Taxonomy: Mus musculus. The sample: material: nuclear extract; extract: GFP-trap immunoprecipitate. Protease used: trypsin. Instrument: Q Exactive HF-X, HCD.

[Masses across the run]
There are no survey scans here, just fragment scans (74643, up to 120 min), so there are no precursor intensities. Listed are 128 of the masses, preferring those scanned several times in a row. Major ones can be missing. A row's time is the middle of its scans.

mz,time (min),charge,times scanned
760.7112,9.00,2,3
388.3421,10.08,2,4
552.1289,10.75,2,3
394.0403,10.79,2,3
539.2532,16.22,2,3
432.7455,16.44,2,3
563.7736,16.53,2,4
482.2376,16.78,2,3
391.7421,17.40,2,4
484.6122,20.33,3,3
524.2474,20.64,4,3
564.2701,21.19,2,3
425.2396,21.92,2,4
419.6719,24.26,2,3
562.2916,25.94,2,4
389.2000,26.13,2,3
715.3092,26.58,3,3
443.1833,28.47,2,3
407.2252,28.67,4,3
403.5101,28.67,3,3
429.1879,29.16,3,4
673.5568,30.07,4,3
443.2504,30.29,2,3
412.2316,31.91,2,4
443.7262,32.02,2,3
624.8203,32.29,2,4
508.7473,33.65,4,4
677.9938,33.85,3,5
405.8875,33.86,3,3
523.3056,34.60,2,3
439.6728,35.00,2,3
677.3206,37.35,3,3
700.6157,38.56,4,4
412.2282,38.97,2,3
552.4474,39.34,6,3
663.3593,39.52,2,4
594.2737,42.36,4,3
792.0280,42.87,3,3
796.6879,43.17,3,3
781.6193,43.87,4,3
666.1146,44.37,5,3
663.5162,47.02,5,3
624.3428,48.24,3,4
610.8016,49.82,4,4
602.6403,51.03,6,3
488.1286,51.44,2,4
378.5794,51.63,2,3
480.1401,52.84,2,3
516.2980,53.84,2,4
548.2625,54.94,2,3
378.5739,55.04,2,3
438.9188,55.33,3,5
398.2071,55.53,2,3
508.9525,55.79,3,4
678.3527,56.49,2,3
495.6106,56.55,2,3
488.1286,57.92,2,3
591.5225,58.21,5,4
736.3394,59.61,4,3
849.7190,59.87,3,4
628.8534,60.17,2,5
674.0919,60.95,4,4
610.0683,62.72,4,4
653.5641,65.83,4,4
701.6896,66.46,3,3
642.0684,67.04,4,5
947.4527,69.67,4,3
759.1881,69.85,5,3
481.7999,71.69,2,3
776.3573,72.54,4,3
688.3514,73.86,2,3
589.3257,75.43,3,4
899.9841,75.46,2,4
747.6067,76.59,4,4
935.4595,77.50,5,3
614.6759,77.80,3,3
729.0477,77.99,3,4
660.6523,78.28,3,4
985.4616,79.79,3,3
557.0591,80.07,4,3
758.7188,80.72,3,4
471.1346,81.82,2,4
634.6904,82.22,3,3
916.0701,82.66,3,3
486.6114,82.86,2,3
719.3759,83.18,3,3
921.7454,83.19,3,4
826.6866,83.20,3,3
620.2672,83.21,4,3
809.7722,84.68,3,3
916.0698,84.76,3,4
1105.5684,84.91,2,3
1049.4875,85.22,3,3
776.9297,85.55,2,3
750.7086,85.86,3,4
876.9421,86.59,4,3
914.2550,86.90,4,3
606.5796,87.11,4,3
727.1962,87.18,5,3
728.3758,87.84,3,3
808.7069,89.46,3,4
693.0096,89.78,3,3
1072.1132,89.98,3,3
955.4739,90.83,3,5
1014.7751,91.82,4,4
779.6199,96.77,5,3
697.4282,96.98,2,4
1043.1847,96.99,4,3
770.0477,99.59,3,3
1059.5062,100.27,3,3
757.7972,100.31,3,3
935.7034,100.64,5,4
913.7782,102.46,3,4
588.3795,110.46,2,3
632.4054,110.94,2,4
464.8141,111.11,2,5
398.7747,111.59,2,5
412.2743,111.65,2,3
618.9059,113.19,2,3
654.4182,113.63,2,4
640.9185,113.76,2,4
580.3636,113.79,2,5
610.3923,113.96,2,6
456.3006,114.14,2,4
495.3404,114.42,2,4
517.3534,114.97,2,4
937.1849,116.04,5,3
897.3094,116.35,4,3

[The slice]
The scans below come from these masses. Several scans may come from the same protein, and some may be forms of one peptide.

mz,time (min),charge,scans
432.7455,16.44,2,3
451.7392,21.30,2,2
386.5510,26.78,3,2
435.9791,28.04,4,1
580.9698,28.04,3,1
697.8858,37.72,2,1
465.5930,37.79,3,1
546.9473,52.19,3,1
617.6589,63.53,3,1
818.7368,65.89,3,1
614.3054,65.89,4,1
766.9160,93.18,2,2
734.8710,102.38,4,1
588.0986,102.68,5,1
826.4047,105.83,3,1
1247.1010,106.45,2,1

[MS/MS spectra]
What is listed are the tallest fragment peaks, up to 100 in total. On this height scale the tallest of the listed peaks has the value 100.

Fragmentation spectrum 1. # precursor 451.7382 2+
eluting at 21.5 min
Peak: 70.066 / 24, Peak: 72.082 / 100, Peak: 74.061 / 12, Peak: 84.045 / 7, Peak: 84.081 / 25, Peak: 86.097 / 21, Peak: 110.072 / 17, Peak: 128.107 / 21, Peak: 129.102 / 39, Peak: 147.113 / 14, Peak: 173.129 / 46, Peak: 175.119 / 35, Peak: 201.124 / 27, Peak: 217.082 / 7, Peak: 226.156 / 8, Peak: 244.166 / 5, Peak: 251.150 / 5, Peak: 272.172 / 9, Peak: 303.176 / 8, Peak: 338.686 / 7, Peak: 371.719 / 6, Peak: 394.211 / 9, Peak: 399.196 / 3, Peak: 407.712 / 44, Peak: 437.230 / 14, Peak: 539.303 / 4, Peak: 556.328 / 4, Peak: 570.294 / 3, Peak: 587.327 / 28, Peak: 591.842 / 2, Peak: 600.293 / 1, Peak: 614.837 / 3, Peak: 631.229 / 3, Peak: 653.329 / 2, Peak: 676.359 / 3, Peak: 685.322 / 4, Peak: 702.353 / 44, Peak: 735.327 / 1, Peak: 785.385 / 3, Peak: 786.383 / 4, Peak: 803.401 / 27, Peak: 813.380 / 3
Annotated peaks: 175.12: y1 +R | 303.18: y2 +Q | 587.33: y5 +NGL | 702.35: y6 +D | 803.40: y7 +T | 201.12: b2 +VT | 600.29: b6 | 570.29: y5-NH3 | 685.32: y6-NH3 | 785.39: y7-H2O | 173.13: a2 | 217.08: int TD | 72.08: immonium V | 74.06: immonium T | 84.05: immonium Q-NH3 | 86.10: immonium L/I
Ranked matches:
- VTDNGLQR | secure, 99%

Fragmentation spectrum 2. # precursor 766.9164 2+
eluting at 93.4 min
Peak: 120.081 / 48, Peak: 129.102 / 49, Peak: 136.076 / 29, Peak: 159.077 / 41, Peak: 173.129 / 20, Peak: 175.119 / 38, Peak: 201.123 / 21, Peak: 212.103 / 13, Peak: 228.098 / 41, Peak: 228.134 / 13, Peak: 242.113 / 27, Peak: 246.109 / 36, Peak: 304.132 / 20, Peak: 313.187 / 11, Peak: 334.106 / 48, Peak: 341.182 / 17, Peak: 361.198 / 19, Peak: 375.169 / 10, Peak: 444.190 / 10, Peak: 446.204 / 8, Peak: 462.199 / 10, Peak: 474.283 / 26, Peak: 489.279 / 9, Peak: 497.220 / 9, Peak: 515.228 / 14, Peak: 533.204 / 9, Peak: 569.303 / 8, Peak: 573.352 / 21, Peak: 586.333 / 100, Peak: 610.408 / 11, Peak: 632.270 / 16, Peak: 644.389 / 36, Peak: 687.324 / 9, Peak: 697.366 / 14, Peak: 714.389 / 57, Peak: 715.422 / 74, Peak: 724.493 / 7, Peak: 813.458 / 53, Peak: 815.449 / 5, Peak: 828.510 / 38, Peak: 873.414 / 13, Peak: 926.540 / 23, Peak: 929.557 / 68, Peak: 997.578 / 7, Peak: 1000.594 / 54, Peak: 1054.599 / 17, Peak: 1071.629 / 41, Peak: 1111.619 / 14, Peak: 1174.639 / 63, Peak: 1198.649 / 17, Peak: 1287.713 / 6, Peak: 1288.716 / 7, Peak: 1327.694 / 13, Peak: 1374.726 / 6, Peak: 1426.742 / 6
Annotated peaks: 175.12: y1 +R | 361.20: y2 +W | 474.28: y3 +L | 573.35: y4 +V | 644.39: y5 +A | 715.42: y6 +A | 828.51: y7 +L | 929.56: y8 +T | 1000.59: y9 +A | 1071.63: y10 +A | 1174.64: y11 +C | 1287.71: y12 +L | 159.08: b2 +SA | 246.11: b3 +S | 462.20: b5 +LC | 1054.60: y10-NH3 | 714.39: y14-H2O++ | 228.10: b3-H2O | 341.18: b4-H2O | 444.19: b5-H2O | 515.23: b6-H2O | 173.13: int SL-CO | 201.12: int SL | 304.13: int SLC | 375.17: int ASLC | 1288.72: y12 13C
Ranked matches:
- SASLCAATLAAVLWR | secure, 99%

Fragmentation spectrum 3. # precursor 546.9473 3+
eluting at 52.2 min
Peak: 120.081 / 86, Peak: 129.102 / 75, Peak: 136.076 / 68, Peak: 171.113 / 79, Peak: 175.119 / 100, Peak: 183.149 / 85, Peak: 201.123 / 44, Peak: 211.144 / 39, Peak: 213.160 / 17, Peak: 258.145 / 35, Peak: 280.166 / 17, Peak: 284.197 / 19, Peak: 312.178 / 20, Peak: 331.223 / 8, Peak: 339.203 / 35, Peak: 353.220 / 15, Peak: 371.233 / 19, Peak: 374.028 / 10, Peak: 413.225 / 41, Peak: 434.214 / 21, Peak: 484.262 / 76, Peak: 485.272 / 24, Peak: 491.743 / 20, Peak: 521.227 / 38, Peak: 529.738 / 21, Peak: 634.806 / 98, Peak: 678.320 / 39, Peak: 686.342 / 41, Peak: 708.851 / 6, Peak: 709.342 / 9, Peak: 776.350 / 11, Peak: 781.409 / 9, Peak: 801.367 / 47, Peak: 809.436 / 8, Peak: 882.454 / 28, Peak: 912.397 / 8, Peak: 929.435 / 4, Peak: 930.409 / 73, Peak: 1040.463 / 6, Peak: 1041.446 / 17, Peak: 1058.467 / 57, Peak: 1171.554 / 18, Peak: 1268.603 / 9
Annotated peaks: 175.12: y1 +R | 312.18: y2 +H | 413.23: y3 +T | 484.26: y4 +A | 686.34: y6 +CV | 801.37: y7 +D | 930.41: y8 +E | 1058.47: y9 +Q | 529.74: y9++ | 1171.55: y10 +L | 1268.60: y11 +P | 634.81: y11++ | 678.32: y12++ +S | 171.11: b2 +LG | 284.20: b3 +L | 371.23: b4 +S | 912.40: y8-H2O | 1040.46: y9-H2O | 1041.45: y9-NH3 | 521.23: y9-NH3++ | 353.22: b4-H2O | 183.15: int PL-CO | 201.12: int LS | 211.14: int PL | 258.15: int GLS | 339.20: int PLQ
Ranked matches:
- LGLSPLQEDCVATHR | secure, 99%

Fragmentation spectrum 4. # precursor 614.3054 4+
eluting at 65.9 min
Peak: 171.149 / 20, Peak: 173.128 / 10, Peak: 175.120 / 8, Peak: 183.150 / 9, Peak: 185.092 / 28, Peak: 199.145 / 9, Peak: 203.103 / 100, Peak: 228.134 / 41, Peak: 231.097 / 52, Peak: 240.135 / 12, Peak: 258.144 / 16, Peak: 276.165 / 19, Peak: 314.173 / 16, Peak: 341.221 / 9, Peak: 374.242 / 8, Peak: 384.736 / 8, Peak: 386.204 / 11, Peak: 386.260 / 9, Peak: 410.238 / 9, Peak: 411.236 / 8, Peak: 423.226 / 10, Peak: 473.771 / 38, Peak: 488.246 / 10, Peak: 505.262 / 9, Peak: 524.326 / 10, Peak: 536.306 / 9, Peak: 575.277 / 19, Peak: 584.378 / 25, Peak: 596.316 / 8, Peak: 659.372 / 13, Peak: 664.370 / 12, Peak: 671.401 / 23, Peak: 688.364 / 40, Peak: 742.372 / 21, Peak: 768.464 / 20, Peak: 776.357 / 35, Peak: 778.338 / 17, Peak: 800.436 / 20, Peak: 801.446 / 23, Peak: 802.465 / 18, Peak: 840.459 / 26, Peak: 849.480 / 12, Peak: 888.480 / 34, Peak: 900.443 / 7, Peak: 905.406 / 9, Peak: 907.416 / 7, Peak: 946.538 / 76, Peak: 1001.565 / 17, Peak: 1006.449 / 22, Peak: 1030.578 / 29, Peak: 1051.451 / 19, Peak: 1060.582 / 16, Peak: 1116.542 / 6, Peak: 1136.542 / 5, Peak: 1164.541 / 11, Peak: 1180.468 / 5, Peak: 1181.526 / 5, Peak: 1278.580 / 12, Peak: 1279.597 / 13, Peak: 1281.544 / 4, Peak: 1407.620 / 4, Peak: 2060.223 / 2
Annotated peaks: 423.23: y3 +FEK | 536.31: y4 +L | 664.37: y5 +Q | 849.48: y7 +GK | 946.54: y8 +P | 473.77: y8++ | 1060.58: y9 +N | 659.37: y12++ +GSL | 231.10: b2 +TE | 778.34: b6 | 1006.45: b8 +ID | 1281.54: b11 +MGS | 258.14: y2-H2O | 203.10: a2 | 411.24: int PGKQ
Ranked matches:
- TEFDREIDMGSLNPGKQLFEK | secure, 99%

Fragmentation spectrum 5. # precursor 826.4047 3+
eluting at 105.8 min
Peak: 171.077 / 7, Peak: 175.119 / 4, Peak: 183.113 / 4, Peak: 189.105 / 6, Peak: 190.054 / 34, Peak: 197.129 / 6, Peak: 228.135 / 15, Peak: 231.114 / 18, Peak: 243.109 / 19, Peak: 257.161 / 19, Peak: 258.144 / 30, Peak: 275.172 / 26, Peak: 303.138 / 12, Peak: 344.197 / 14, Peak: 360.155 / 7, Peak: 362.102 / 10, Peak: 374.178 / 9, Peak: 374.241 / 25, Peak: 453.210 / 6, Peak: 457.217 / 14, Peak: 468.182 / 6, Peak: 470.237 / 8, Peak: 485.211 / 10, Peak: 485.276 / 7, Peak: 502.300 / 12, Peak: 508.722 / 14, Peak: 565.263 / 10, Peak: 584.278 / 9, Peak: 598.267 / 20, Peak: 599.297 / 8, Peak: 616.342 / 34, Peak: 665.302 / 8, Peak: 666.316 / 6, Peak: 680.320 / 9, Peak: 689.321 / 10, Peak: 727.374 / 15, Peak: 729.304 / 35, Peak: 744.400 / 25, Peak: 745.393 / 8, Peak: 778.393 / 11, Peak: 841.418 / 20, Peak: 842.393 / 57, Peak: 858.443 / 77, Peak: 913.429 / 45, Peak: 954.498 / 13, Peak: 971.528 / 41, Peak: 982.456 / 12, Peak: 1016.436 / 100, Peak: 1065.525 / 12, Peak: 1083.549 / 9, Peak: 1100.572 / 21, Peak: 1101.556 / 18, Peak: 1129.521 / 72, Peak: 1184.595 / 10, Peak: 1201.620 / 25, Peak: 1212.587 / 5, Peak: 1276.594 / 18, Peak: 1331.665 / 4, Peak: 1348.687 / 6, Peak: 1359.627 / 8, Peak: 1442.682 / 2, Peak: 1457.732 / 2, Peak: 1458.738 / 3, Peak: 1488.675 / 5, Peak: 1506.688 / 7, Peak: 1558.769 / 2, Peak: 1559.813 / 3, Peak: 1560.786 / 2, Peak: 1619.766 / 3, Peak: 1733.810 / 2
Annotated peaks: 275.17: y2 +QK | 374.24: y3 +V | 502.30: y4 +Q | 616.34: y5 +N | 744.40: y6 +Q | 858.44: y7 +N | 971.53: y8 +L | 1100.57: y9 +E | 1201.62: y10 +T | 1348.69: y11 +F | 190.05: b1 +(ac)-M(ox) | 303.14: b2 +I | 374.18: b3 +A | 598.27: b5 +SH | 729.30: b6 +M | 842.39: b7 +I | 913.43: b8 +A | 457.22: b8++ | 1016.44: b9 +C | 508.72: b9++ | 1129.52: b10 +L | 565.26: b10++ | 1276.59: b11 +F | 689.32: b12++ +T | 1506.69: b13 +E | 1619.77: b14 +L | 1733.81: b15 +N | 257.16: y2-H2O | 258.14: y2-NH3 | 485.28: y4-NH3 | 727.37: y6-NH3 | 841.42: y7-NH3 | 954.50: y8-NH3 | 1083.55: y9-NH3 | 1184.60: y10-NH3 | 1331.67: y11-NH3 | 778.39: b7-CH4SO | 1065.53: b10-CH4SO | 1212.59: b11-CH4SO | 1359.63: b12-H2O | 680.32: b12-H2O++ | 1442.68: b13-CH4SO | 1488.68: b13-H2O | 228.14: int LN | 243.11: int NQ | 470.24: int LNQN | 485.21: int NQNQ
Ranked matches:
- (ac)-M(ox)IASHMIACLFTELNQNQVQK | secure, 99%

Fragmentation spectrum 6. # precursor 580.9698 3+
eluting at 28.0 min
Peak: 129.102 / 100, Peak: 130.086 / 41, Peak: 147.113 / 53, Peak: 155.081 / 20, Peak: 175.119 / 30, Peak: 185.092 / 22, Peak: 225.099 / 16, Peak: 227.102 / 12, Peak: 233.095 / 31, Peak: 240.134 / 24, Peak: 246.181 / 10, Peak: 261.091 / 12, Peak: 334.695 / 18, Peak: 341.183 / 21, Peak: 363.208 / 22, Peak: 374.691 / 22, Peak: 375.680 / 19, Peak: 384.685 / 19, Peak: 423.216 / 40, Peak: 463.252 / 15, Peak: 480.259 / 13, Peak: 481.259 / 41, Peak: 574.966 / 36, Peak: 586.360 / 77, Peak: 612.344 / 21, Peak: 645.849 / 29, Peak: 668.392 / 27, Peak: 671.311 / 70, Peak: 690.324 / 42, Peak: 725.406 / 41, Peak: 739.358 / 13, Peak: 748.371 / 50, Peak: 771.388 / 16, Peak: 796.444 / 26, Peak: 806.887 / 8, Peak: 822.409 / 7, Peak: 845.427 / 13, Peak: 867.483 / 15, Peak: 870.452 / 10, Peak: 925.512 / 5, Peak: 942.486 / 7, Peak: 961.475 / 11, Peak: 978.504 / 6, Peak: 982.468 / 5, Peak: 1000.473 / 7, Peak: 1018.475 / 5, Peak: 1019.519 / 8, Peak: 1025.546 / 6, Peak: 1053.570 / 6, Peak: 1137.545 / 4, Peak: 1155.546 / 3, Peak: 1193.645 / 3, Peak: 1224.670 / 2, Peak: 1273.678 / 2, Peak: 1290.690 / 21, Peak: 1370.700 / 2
Annotated peaks: 147.11: y1 +K | 246.18: y2 +V | 586.36: y6 | 925.51: y9 +TTH | 1053.57: y11 +GA | 612.34: y13++ +GL | 261.09: b2 +EM | 1155.55: b11 | 748.37: b15++ | 129.10: y1-H2O | 130.09: y1-NH3 | 671.31: b6-NH3 | 1000.47: b10-H2O | 1137.55: b11-H2O | 739.36: b15-H2O++ | 233.10: a2 | 574.97: precursor-H2O+++ | 341.18: int PTAA
Ranked matches:
- EMEKGLGATTHPTAAVK | secure, 99%

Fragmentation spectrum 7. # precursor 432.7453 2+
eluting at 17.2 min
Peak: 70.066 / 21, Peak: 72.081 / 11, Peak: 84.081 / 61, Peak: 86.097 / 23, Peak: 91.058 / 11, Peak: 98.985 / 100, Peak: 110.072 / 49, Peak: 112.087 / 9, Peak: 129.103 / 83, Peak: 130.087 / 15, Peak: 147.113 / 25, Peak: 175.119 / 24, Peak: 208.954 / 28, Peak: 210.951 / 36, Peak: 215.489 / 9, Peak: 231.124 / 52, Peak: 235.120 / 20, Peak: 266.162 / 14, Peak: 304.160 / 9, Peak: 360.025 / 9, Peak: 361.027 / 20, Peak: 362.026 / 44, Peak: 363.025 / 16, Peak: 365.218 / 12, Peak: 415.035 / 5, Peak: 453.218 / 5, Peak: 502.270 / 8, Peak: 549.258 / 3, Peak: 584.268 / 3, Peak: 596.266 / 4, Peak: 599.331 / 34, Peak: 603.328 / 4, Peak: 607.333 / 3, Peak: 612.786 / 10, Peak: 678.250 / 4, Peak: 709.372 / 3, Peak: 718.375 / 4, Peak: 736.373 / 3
Annotated peaks: 147.11: y1 +K | 365.22: y3 +FA | 599.33: y5 +PH | 266.16: b2 +KH | 718.38: b6 | 129.10: y1-H2O | 130.09: y1-NH3 | 70.07: immonium P | 84.08: immonium K-NH3 | 110.07: immonium H
Ranked matches:
- KHPHFAK | probable, 95%

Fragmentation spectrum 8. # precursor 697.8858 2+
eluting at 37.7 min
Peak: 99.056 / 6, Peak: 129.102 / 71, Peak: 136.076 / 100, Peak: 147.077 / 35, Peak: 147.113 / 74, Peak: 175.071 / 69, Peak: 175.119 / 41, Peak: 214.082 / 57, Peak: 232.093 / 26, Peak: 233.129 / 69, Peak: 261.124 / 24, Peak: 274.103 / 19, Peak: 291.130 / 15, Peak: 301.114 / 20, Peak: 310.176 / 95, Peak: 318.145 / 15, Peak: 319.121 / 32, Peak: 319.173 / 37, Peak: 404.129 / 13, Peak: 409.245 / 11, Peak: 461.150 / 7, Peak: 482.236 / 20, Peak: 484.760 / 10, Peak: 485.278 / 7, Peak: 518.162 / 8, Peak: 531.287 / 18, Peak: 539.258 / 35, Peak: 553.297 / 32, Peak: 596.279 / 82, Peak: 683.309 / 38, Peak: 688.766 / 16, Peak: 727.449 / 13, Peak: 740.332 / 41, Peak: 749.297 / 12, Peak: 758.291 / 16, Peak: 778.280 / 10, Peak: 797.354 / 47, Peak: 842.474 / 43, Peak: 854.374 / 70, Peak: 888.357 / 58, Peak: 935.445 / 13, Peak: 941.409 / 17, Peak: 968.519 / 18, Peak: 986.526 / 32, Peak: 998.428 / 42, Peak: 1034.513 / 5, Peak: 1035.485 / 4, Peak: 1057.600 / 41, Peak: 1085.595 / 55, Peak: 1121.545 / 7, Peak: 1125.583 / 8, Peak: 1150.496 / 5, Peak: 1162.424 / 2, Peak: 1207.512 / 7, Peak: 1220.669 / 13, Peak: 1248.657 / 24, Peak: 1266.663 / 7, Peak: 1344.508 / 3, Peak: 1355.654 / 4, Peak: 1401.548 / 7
Annotated peaks: 147.11: y1 +K | 310.18: y2 +Y | 409.25: y3 +V | 553.30: y5 +GS | 1125.58: y11 | 727.45: b7 | 842.47: b8 +D | 986.53: b10 +GS | 1085.60: b11 +V | 1248.66: b12 +Y | 129.10: y1-H2O | 968.52: b10-H2O | 484.76: b10-H2O++ | 1057.60: a11 | 1220.67: a12 | 136.08: immonium Y
Ranked matches:
- LRSTIGVDGSVYK | secure, 99%

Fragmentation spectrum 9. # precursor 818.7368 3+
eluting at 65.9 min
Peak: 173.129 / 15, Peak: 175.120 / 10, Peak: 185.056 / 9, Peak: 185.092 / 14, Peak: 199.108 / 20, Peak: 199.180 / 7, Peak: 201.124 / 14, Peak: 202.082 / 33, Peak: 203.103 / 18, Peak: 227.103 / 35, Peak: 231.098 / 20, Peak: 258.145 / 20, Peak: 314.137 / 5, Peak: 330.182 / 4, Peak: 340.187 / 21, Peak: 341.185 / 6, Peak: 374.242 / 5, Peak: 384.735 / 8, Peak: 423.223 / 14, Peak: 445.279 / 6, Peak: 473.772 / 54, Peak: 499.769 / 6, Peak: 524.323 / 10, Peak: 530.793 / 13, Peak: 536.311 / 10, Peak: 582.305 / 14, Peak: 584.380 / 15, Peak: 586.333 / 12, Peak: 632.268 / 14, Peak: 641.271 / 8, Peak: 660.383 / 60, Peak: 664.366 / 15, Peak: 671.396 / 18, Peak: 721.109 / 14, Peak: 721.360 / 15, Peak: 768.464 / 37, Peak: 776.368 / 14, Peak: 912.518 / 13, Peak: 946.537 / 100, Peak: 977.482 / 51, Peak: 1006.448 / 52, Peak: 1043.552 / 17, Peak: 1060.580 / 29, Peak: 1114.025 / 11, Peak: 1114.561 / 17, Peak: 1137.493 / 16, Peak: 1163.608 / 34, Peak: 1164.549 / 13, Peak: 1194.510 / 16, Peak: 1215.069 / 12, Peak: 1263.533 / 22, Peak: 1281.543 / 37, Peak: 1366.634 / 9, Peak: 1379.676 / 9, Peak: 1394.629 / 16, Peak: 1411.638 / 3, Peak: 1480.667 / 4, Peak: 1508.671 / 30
The same neutral mass as scan 4, in a different charge state and at about the same time. Shared peaks include that scan's b8, b11, y3, y4, y5, y8, y8++ and y9.
Annotated peaks: 423.22: y3 +FEK | 536.31: y4 +L | 664.37: y5 +Q | 946.54: y8 +PGK | 473.77: y8++ | 1060.58: y9 +N | 530.79: y9++ | 231.10: b2 +TE | 1006.45: b8 | 1137.49: b9 +M | 1194.51: b10 +G | 1281.54: b11 +S | 641.27: b11++ | 1394.63: b12 +L | 1508.67: b13 +N | 258.15: y2-H2O | 1043.55: y9-NH3 | 632.27: b5-NH3 | 1263.53: b11-H2O | 203.10: a2 | 1366.63: a12 | 1480.67: a13 | 173.13: int SL-CO | 201.12: int SL | 524.32: int PGKQL
Ranked matches:
- TEFDREIDMGSLNPGKQLFEK | secure, 99%

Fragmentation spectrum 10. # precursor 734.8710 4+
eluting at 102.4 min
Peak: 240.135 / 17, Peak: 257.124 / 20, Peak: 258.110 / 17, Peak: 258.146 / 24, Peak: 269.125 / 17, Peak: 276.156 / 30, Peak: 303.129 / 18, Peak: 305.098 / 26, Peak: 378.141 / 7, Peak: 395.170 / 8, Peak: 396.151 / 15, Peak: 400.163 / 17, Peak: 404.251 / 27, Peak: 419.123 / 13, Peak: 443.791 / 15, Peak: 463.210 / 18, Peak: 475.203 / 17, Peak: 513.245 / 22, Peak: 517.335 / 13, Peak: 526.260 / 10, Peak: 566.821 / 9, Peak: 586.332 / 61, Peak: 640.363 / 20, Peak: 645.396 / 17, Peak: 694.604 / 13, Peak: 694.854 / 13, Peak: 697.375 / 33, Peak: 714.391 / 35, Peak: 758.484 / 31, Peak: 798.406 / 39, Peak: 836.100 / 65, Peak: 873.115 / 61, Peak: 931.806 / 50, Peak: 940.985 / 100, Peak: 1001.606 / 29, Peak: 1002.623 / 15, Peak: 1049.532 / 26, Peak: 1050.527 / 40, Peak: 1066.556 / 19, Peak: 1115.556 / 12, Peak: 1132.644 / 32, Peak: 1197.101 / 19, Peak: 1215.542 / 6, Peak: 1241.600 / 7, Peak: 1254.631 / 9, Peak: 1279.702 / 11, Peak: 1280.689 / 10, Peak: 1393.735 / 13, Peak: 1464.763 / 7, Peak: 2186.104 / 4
Annotated peaks: 276.16: y2 +EK | 404.25: y3 +K | 517.34: y4 +I | 645.40: y5 +Q | 758.48: y6 +L | 443.79: y7++ +K | 1001.61: y8 +D | 1132.64: y9 +M | 566.82: y9++ | 1279.70: y10 +F | 640.36: y10++ | 1393.74: y11 +N | 697.38: y11++ | 1464.76: y12 +A | 940.99: y16++ | 1197.10: y20++ | 798.41: y20+++ | 836.10: y21+++ +L | 303.13: b4 | 258.15: y2-H2O | 526.26: b6-H2O | 463.21: b9-H2O++ | 400.16: int FDH | 513.25: int LFDH
Ranked matches:
- GSGTQLFDHIAECLANFMDKLQIKEK | secure, 99%

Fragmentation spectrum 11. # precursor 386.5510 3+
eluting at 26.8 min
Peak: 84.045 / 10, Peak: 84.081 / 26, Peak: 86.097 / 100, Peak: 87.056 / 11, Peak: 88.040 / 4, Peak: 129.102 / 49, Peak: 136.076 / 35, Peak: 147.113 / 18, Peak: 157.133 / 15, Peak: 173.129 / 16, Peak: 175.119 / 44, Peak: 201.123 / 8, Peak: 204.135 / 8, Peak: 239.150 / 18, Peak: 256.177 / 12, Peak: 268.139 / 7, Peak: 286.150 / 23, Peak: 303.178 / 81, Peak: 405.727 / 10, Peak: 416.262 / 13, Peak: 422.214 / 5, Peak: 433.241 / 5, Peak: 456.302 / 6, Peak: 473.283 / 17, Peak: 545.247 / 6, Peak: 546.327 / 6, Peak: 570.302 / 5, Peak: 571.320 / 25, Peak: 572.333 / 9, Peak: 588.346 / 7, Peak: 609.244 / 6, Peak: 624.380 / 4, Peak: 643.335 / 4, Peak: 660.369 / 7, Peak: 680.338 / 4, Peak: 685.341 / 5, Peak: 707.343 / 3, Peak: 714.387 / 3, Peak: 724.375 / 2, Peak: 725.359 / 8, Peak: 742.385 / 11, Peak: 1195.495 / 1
Annotated peaks: 175.12: y1 +R | 303.18: y2 +Q | 416.26: y3 +L | 473.28: y4 +G | 256.18: b2 +VR | 571.32: b5 +VTD | 742.39: b7 +NG | 286.15: y2-NH3 | 570.30: y5-NH3 | 239.15: b2-NH3 | 724.38: b7-H2O | 725.36: b7-NH3 | 714.39: a7 | 173.13: int VT-CO | 201.12: int VT | 84.05: immonium Q-NH3 | 86.10: immonium L/I | 87.06: immonium N | 88.04: immonium D
Ranked matches:
- VRVTDNGLQR | secure, 99%

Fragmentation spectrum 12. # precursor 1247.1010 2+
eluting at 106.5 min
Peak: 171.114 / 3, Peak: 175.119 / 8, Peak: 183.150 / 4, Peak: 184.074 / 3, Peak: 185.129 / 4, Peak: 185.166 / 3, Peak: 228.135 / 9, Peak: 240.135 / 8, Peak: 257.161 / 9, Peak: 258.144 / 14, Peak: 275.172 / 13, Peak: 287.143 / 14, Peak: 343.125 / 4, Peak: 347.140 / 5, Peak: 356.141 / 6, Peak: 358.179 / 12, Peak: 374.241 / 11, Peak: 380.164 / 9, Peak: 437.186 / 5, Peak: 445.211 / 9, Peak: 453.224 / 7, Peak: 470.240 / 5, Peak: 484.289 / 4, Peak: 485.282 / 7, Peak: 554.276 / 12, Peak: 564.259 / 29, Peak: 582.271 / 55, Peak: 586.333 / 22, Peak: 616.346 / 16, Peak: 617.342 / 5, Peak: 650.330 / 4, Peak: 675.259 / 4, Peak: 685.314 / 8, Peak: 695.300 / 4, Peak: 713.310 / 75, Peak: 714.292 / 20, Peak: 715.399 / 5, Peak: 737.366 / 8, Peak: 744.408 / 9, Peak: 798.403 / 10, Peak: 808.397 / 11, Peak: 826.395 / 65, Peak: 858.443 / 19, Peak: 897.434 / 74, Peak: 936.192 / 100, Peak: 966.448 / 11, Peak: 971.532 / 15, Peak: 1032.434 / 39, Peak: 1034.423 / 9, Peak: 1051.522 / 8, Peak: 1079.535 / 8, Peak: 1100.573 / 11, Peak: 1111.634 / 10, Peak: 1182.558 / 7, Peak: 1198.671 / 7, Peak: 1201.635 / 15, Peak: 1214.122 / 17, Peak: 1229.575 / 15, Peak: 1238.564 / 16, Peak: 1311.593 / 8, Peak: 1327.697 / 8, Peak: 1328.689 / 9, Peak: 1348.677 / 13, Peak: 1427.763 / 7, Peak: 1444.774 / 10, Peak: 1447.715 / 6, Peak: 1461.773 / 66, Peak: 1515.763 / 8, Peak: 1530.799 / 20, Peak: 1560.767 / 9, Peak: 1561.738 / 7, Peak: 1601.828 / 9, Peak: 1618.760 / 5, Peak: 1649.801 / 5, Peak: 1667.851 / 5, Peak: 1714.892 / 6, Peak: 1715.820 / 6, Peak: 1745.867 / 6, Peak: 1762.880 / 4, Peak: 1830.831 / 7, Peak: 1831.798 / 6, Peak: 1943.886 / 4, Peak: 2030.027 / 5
Against scan 5, this peptide measures about 16.00 Da heavier. The peaks in common include that scan's y3, y5, y6, y7, y8, y9, y10 and y11. Moved by the same mass: scan 5's b9 to 1032.43.
Annotated peaks: 275.17: y2 +QK | 374.24: y3 +V | 616.35: y5 +NQ | 744.41: y6 +Q | 858.44: y7 +N | 971.53: y8 +L | 1100.57: y9 +E | 1201.64: y10 +T | 1348.68: y11 +F | 1461.77: y12 +L | 287.14: b2 +(ac)-MI | 358.18: b3 +A | 445.21: b4 +S | 1032.43: b9 | 257.16: y2-H2O | 258.14: y2-NH3 | 484.29: y4-H2O | 564.26: b10-H2O++ | 470.24: int LNQN
Ranked matches:
- (ac)-MIASH(ox)M(ox)IACLFTELNQNQVQK | favoured, 80%
- (ac)-M(ox)IASHM(ox)IACLFTELNQNQVQK | outside chance, 20%
The site of the modification is ambiguous.

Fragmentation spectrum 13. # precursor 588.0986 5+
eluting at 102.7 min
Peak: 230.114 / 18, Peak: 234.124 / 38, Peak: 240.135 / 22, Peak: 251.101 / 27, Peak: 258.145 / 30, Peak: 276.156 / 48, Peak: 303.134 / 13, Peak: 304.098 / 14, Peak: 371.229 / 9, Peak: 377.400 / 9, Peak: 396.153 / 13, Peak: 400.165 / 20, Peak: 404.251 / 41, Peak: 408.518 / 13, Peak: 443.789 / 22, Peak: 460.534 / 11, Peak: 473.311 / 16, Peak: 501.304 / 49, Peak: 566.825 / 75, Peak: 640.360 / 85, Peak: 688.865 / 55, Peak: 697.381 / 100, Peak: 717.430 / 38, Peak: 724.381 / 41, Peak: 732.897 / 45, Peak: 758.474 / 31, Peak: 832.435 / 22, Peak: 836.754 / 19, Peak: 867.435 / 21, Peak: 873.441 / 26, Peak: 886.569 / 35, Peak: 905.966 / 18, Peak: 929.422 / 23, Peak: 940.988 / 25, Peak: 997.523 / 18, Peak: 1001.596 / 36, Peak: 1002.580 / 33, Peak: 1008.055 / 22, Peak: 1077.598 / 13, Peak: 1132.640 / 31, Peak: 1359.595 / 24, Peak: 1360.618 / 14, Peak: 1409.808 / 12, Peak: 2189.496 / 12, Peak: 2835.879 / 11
The same neutral mass as scan 10, in a different charge state and at about the same time. Shared peaks include that scan's y6, y7++, y8, y9, y9++, y10++, y11++ and y16++.
Annotated peaks: 276.16: y2 +EK | 404.25: y3 +K | 758.47: y6 +LQI | 886.57: y7 +K | 443.79: y7++ | 1001.60: y8 +D | 501.30: y8++ | 1132.64: y9 +M | 566.83: y9++ | 640.36: y10++ +F | 697.38: y11++ +N | 732.90: y12++ +A | 940.99: y16++ | 997.52: y17++ +I | 303.13: b4 | 1359.60: b13 | 258.15: y2-H2O | 371.23: y6-NH3++ | 688.87: y11-NH3++ | 724.38: y12-NH3++ | 832.44: y14-NH3++ | 230.11: int TQ | 304.10: int AEC | 400.17: int FDH
Ranked matches:
- GSGTQLFDHIAECLANFMDKLQIKEK | secure, 99%

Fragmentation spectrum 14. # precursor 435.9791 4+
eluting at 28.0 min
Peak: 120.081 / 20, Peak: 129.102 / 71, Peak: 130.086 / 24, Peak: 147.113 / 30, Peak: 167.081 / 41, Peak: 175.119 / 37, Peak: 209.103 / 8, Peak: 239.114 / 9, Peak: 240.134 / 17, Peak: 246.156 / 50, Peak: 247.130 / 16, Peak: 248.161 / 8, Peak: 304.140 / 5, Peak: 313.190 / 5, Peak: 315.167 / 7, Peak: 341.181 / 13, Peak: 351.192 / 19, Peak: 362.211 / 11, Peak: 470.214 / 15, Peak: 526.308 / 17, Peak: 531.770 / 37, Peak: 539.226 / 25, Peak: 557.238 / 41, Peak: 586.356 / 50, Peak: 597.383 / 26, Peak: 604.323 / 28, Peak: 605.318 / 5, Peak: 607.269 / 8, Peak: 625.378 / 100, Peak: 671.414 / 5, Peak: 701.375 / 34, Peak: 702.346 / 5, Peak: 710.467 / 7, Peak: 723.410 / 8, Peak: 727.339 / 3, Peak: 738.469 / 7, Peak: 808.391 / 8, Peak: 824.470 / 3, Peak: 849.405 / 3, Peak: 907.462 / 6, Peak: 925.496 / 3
The same neutral mass as scan 6, at another charge and at about the same time. The peaks in common include that scan's y1, y6 and y9.
Annotated peaks: 147.11: y1 +K | 586.36: y6 | 723.41: y7 +H | 362.21: y7++ | 824.47: y8 +T | 925.50: y9 +T | 129.10: y1-H2O | 130.09: y1-NH3 | 557.24: b5-H2O | 727.34: b7-H2O | 315.17: int EKG | 341.18: int PTAA
Ranked matches:
- EMEKGLGATTHPTAAVK | probable, 90%
Looks chimeric with: HANFHPGMLQR/3 at m/z 436.55, with 175.12: y1 | 209.10: b2 | 470.21: b4 | 604.32: y5 | 607.27: b5 | 701.38: y6

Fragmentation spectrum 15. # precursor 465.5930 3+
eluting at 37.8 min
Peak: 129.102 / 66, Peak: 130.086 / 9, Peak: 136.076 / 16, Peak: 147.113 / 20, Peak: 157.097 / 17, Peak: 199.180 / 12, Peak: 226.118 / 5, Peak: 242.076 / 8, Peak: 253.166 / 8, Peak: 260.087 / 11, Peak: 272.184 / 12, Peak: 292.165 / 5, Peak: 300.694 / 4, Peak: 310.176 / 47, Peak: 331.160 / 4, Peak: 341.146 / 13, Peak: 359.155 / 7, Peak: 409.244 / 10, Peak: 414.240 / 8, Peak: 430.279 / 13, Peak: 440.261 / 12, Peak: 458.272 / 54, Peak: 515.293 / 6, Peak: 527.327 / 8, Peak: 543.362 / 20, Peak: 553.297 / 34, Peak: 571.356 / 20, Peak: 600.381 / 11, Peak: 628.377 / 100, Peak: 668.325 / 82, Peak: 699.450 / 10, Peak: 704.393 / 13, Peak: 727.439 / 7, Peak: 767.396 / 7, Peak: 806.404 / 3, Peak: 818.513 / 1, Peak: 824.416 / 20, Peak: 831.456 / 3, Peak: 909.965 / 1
The same neutral mass as scan 8, in a different charge state and at about the same time. The peaks in common include scan 8's b7, y1, y2, y3 and y5.
Annotated peaks: 147.11: y1 +K | 310.18: y2 +Y | 409.24: y3 +V | 553.30: y5 +GS | 668.33: y6 +D | 767.40: y7 +V | 824.42: y8 +G | 458.27: b4 | 571.36: b5 +I | 628.38: b6 +G | 727.44: b7 +V | 129.10: y1-H2O | 130.09: y1-NH3 | 292.17: y2-H2O | 806.40: y8-H2O | 253.17: b2-NH3 | 440.26: b4-H2O | 430.28: a4 | 543.36: a5 | 600.38: a6 | 699.45: a7 | 157.10: int GV | 242.08: int DGS-H2O | 260.09: int DGS | 359.16: int VDGS | 136.08: immonium Y
Ranked matches:
- LRSTIGVDGSVYK | secure, 99%

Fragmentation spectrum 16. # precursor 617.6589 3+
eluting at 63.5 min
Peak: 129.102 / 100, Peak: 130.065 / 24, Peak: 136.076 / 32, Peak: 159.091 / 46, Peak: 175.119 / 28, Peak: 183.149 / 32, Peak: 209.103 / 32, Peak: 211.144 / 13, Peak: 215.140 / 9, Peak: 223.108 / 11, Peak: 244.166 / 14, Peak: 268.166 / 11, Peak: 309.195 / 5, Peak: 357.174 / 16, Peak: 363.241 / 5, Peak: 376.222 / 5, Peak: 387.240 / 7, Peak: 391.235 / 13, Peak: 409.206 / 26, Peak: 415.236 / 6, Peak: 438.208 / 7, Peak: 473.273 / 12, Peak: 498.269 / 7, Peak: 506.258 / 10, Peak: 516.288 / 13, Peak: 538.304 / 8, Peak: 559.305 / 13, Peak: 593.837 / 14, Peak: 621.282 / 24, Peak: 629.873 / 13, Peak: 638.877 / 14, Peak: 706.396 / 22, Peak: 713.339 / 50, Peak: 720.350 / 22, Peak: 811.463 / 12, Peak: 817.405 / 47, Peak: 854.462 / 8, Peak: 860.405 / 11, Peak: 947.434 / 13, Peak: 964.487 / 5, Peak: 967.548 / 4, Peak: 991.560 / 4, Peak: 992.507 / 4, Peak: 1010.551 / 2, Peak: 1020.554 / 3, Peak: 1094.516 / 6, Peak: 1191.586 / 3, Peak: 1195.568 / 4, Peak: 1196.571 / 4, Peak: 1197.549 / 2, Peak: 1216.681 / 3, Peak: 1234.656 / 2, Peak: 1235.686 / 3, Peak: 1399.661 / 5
Annotated peaks: 376.22: y3 +QTK | 713.34: y6 +PCH | 357.17: y6++ | 860.41: y7 +F | 947.43: y8 +S | 1094.52: y9 +F | 1195.57: y10 +T | 1399.66: y12 +GF | 991.56: b9 | 1235.69: b11 +FP | 129.10: y1-H2O | 1196.57: y10 13C
Ranked matches:
- KLPLGFTFSFPCHQTK | probable, 90%

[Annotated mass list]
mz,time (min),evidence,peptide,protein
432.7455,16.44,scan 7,KHPHFAK,Hk2
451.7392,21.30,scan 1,VTDNGLQR,Hk2
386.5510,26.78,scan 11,VRVTDNGLQR,Hk2
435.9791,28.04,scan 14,EMEKGLGATTHPTAAVK,Hk2
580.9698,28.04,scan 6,EMEKGLGATTHPTAAVK,Hk2
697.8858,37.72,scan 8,LRSTIGVDGSVYK,Hk2
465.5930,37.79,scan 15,LRSTIGVDGSVYK,Hk2
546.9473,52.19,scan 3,LGLSPLQEDCVATHR,Hk2
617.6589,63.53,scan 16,KLPLGFTFSFPCHQTK,Hk2
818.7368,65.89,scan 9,TEFDREIDMGSLNPGKQLFEK,Hk2
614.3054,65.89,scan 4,TEFDREIDMGSLNPGKQLFEK,Hk2
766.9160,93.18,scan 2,SASLCAATLAAVLWR,Hk2
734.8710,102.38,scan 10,GSGTQLFDHIAECLANFMDKLQIKEK,Hk2
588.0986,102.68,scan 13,GSGTQLFDHIAECLANFMDKLQIKEK,Hk2
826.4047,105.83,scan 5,(ac)-M(ox)IASHMIACLFTELNQNQVQK,Hk2
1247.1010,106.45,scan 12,(ac)-MIASH(ox)M(ox)IACLFTELNQNQVQK (site uncertain),Hk2

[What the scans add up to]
- Scans 1, 2, 3, 4, 5, 6, 7, 8, 9, 10, 11, 12, 13, 14, 15 and 16: 11 peptides of Hexokinase-2 (Hk2, O08528). These scans cover residues 1-21, 46-62, 95-104, 121-162, 275-295, 359-373, 382-396 and 406-425 of its 917 residues.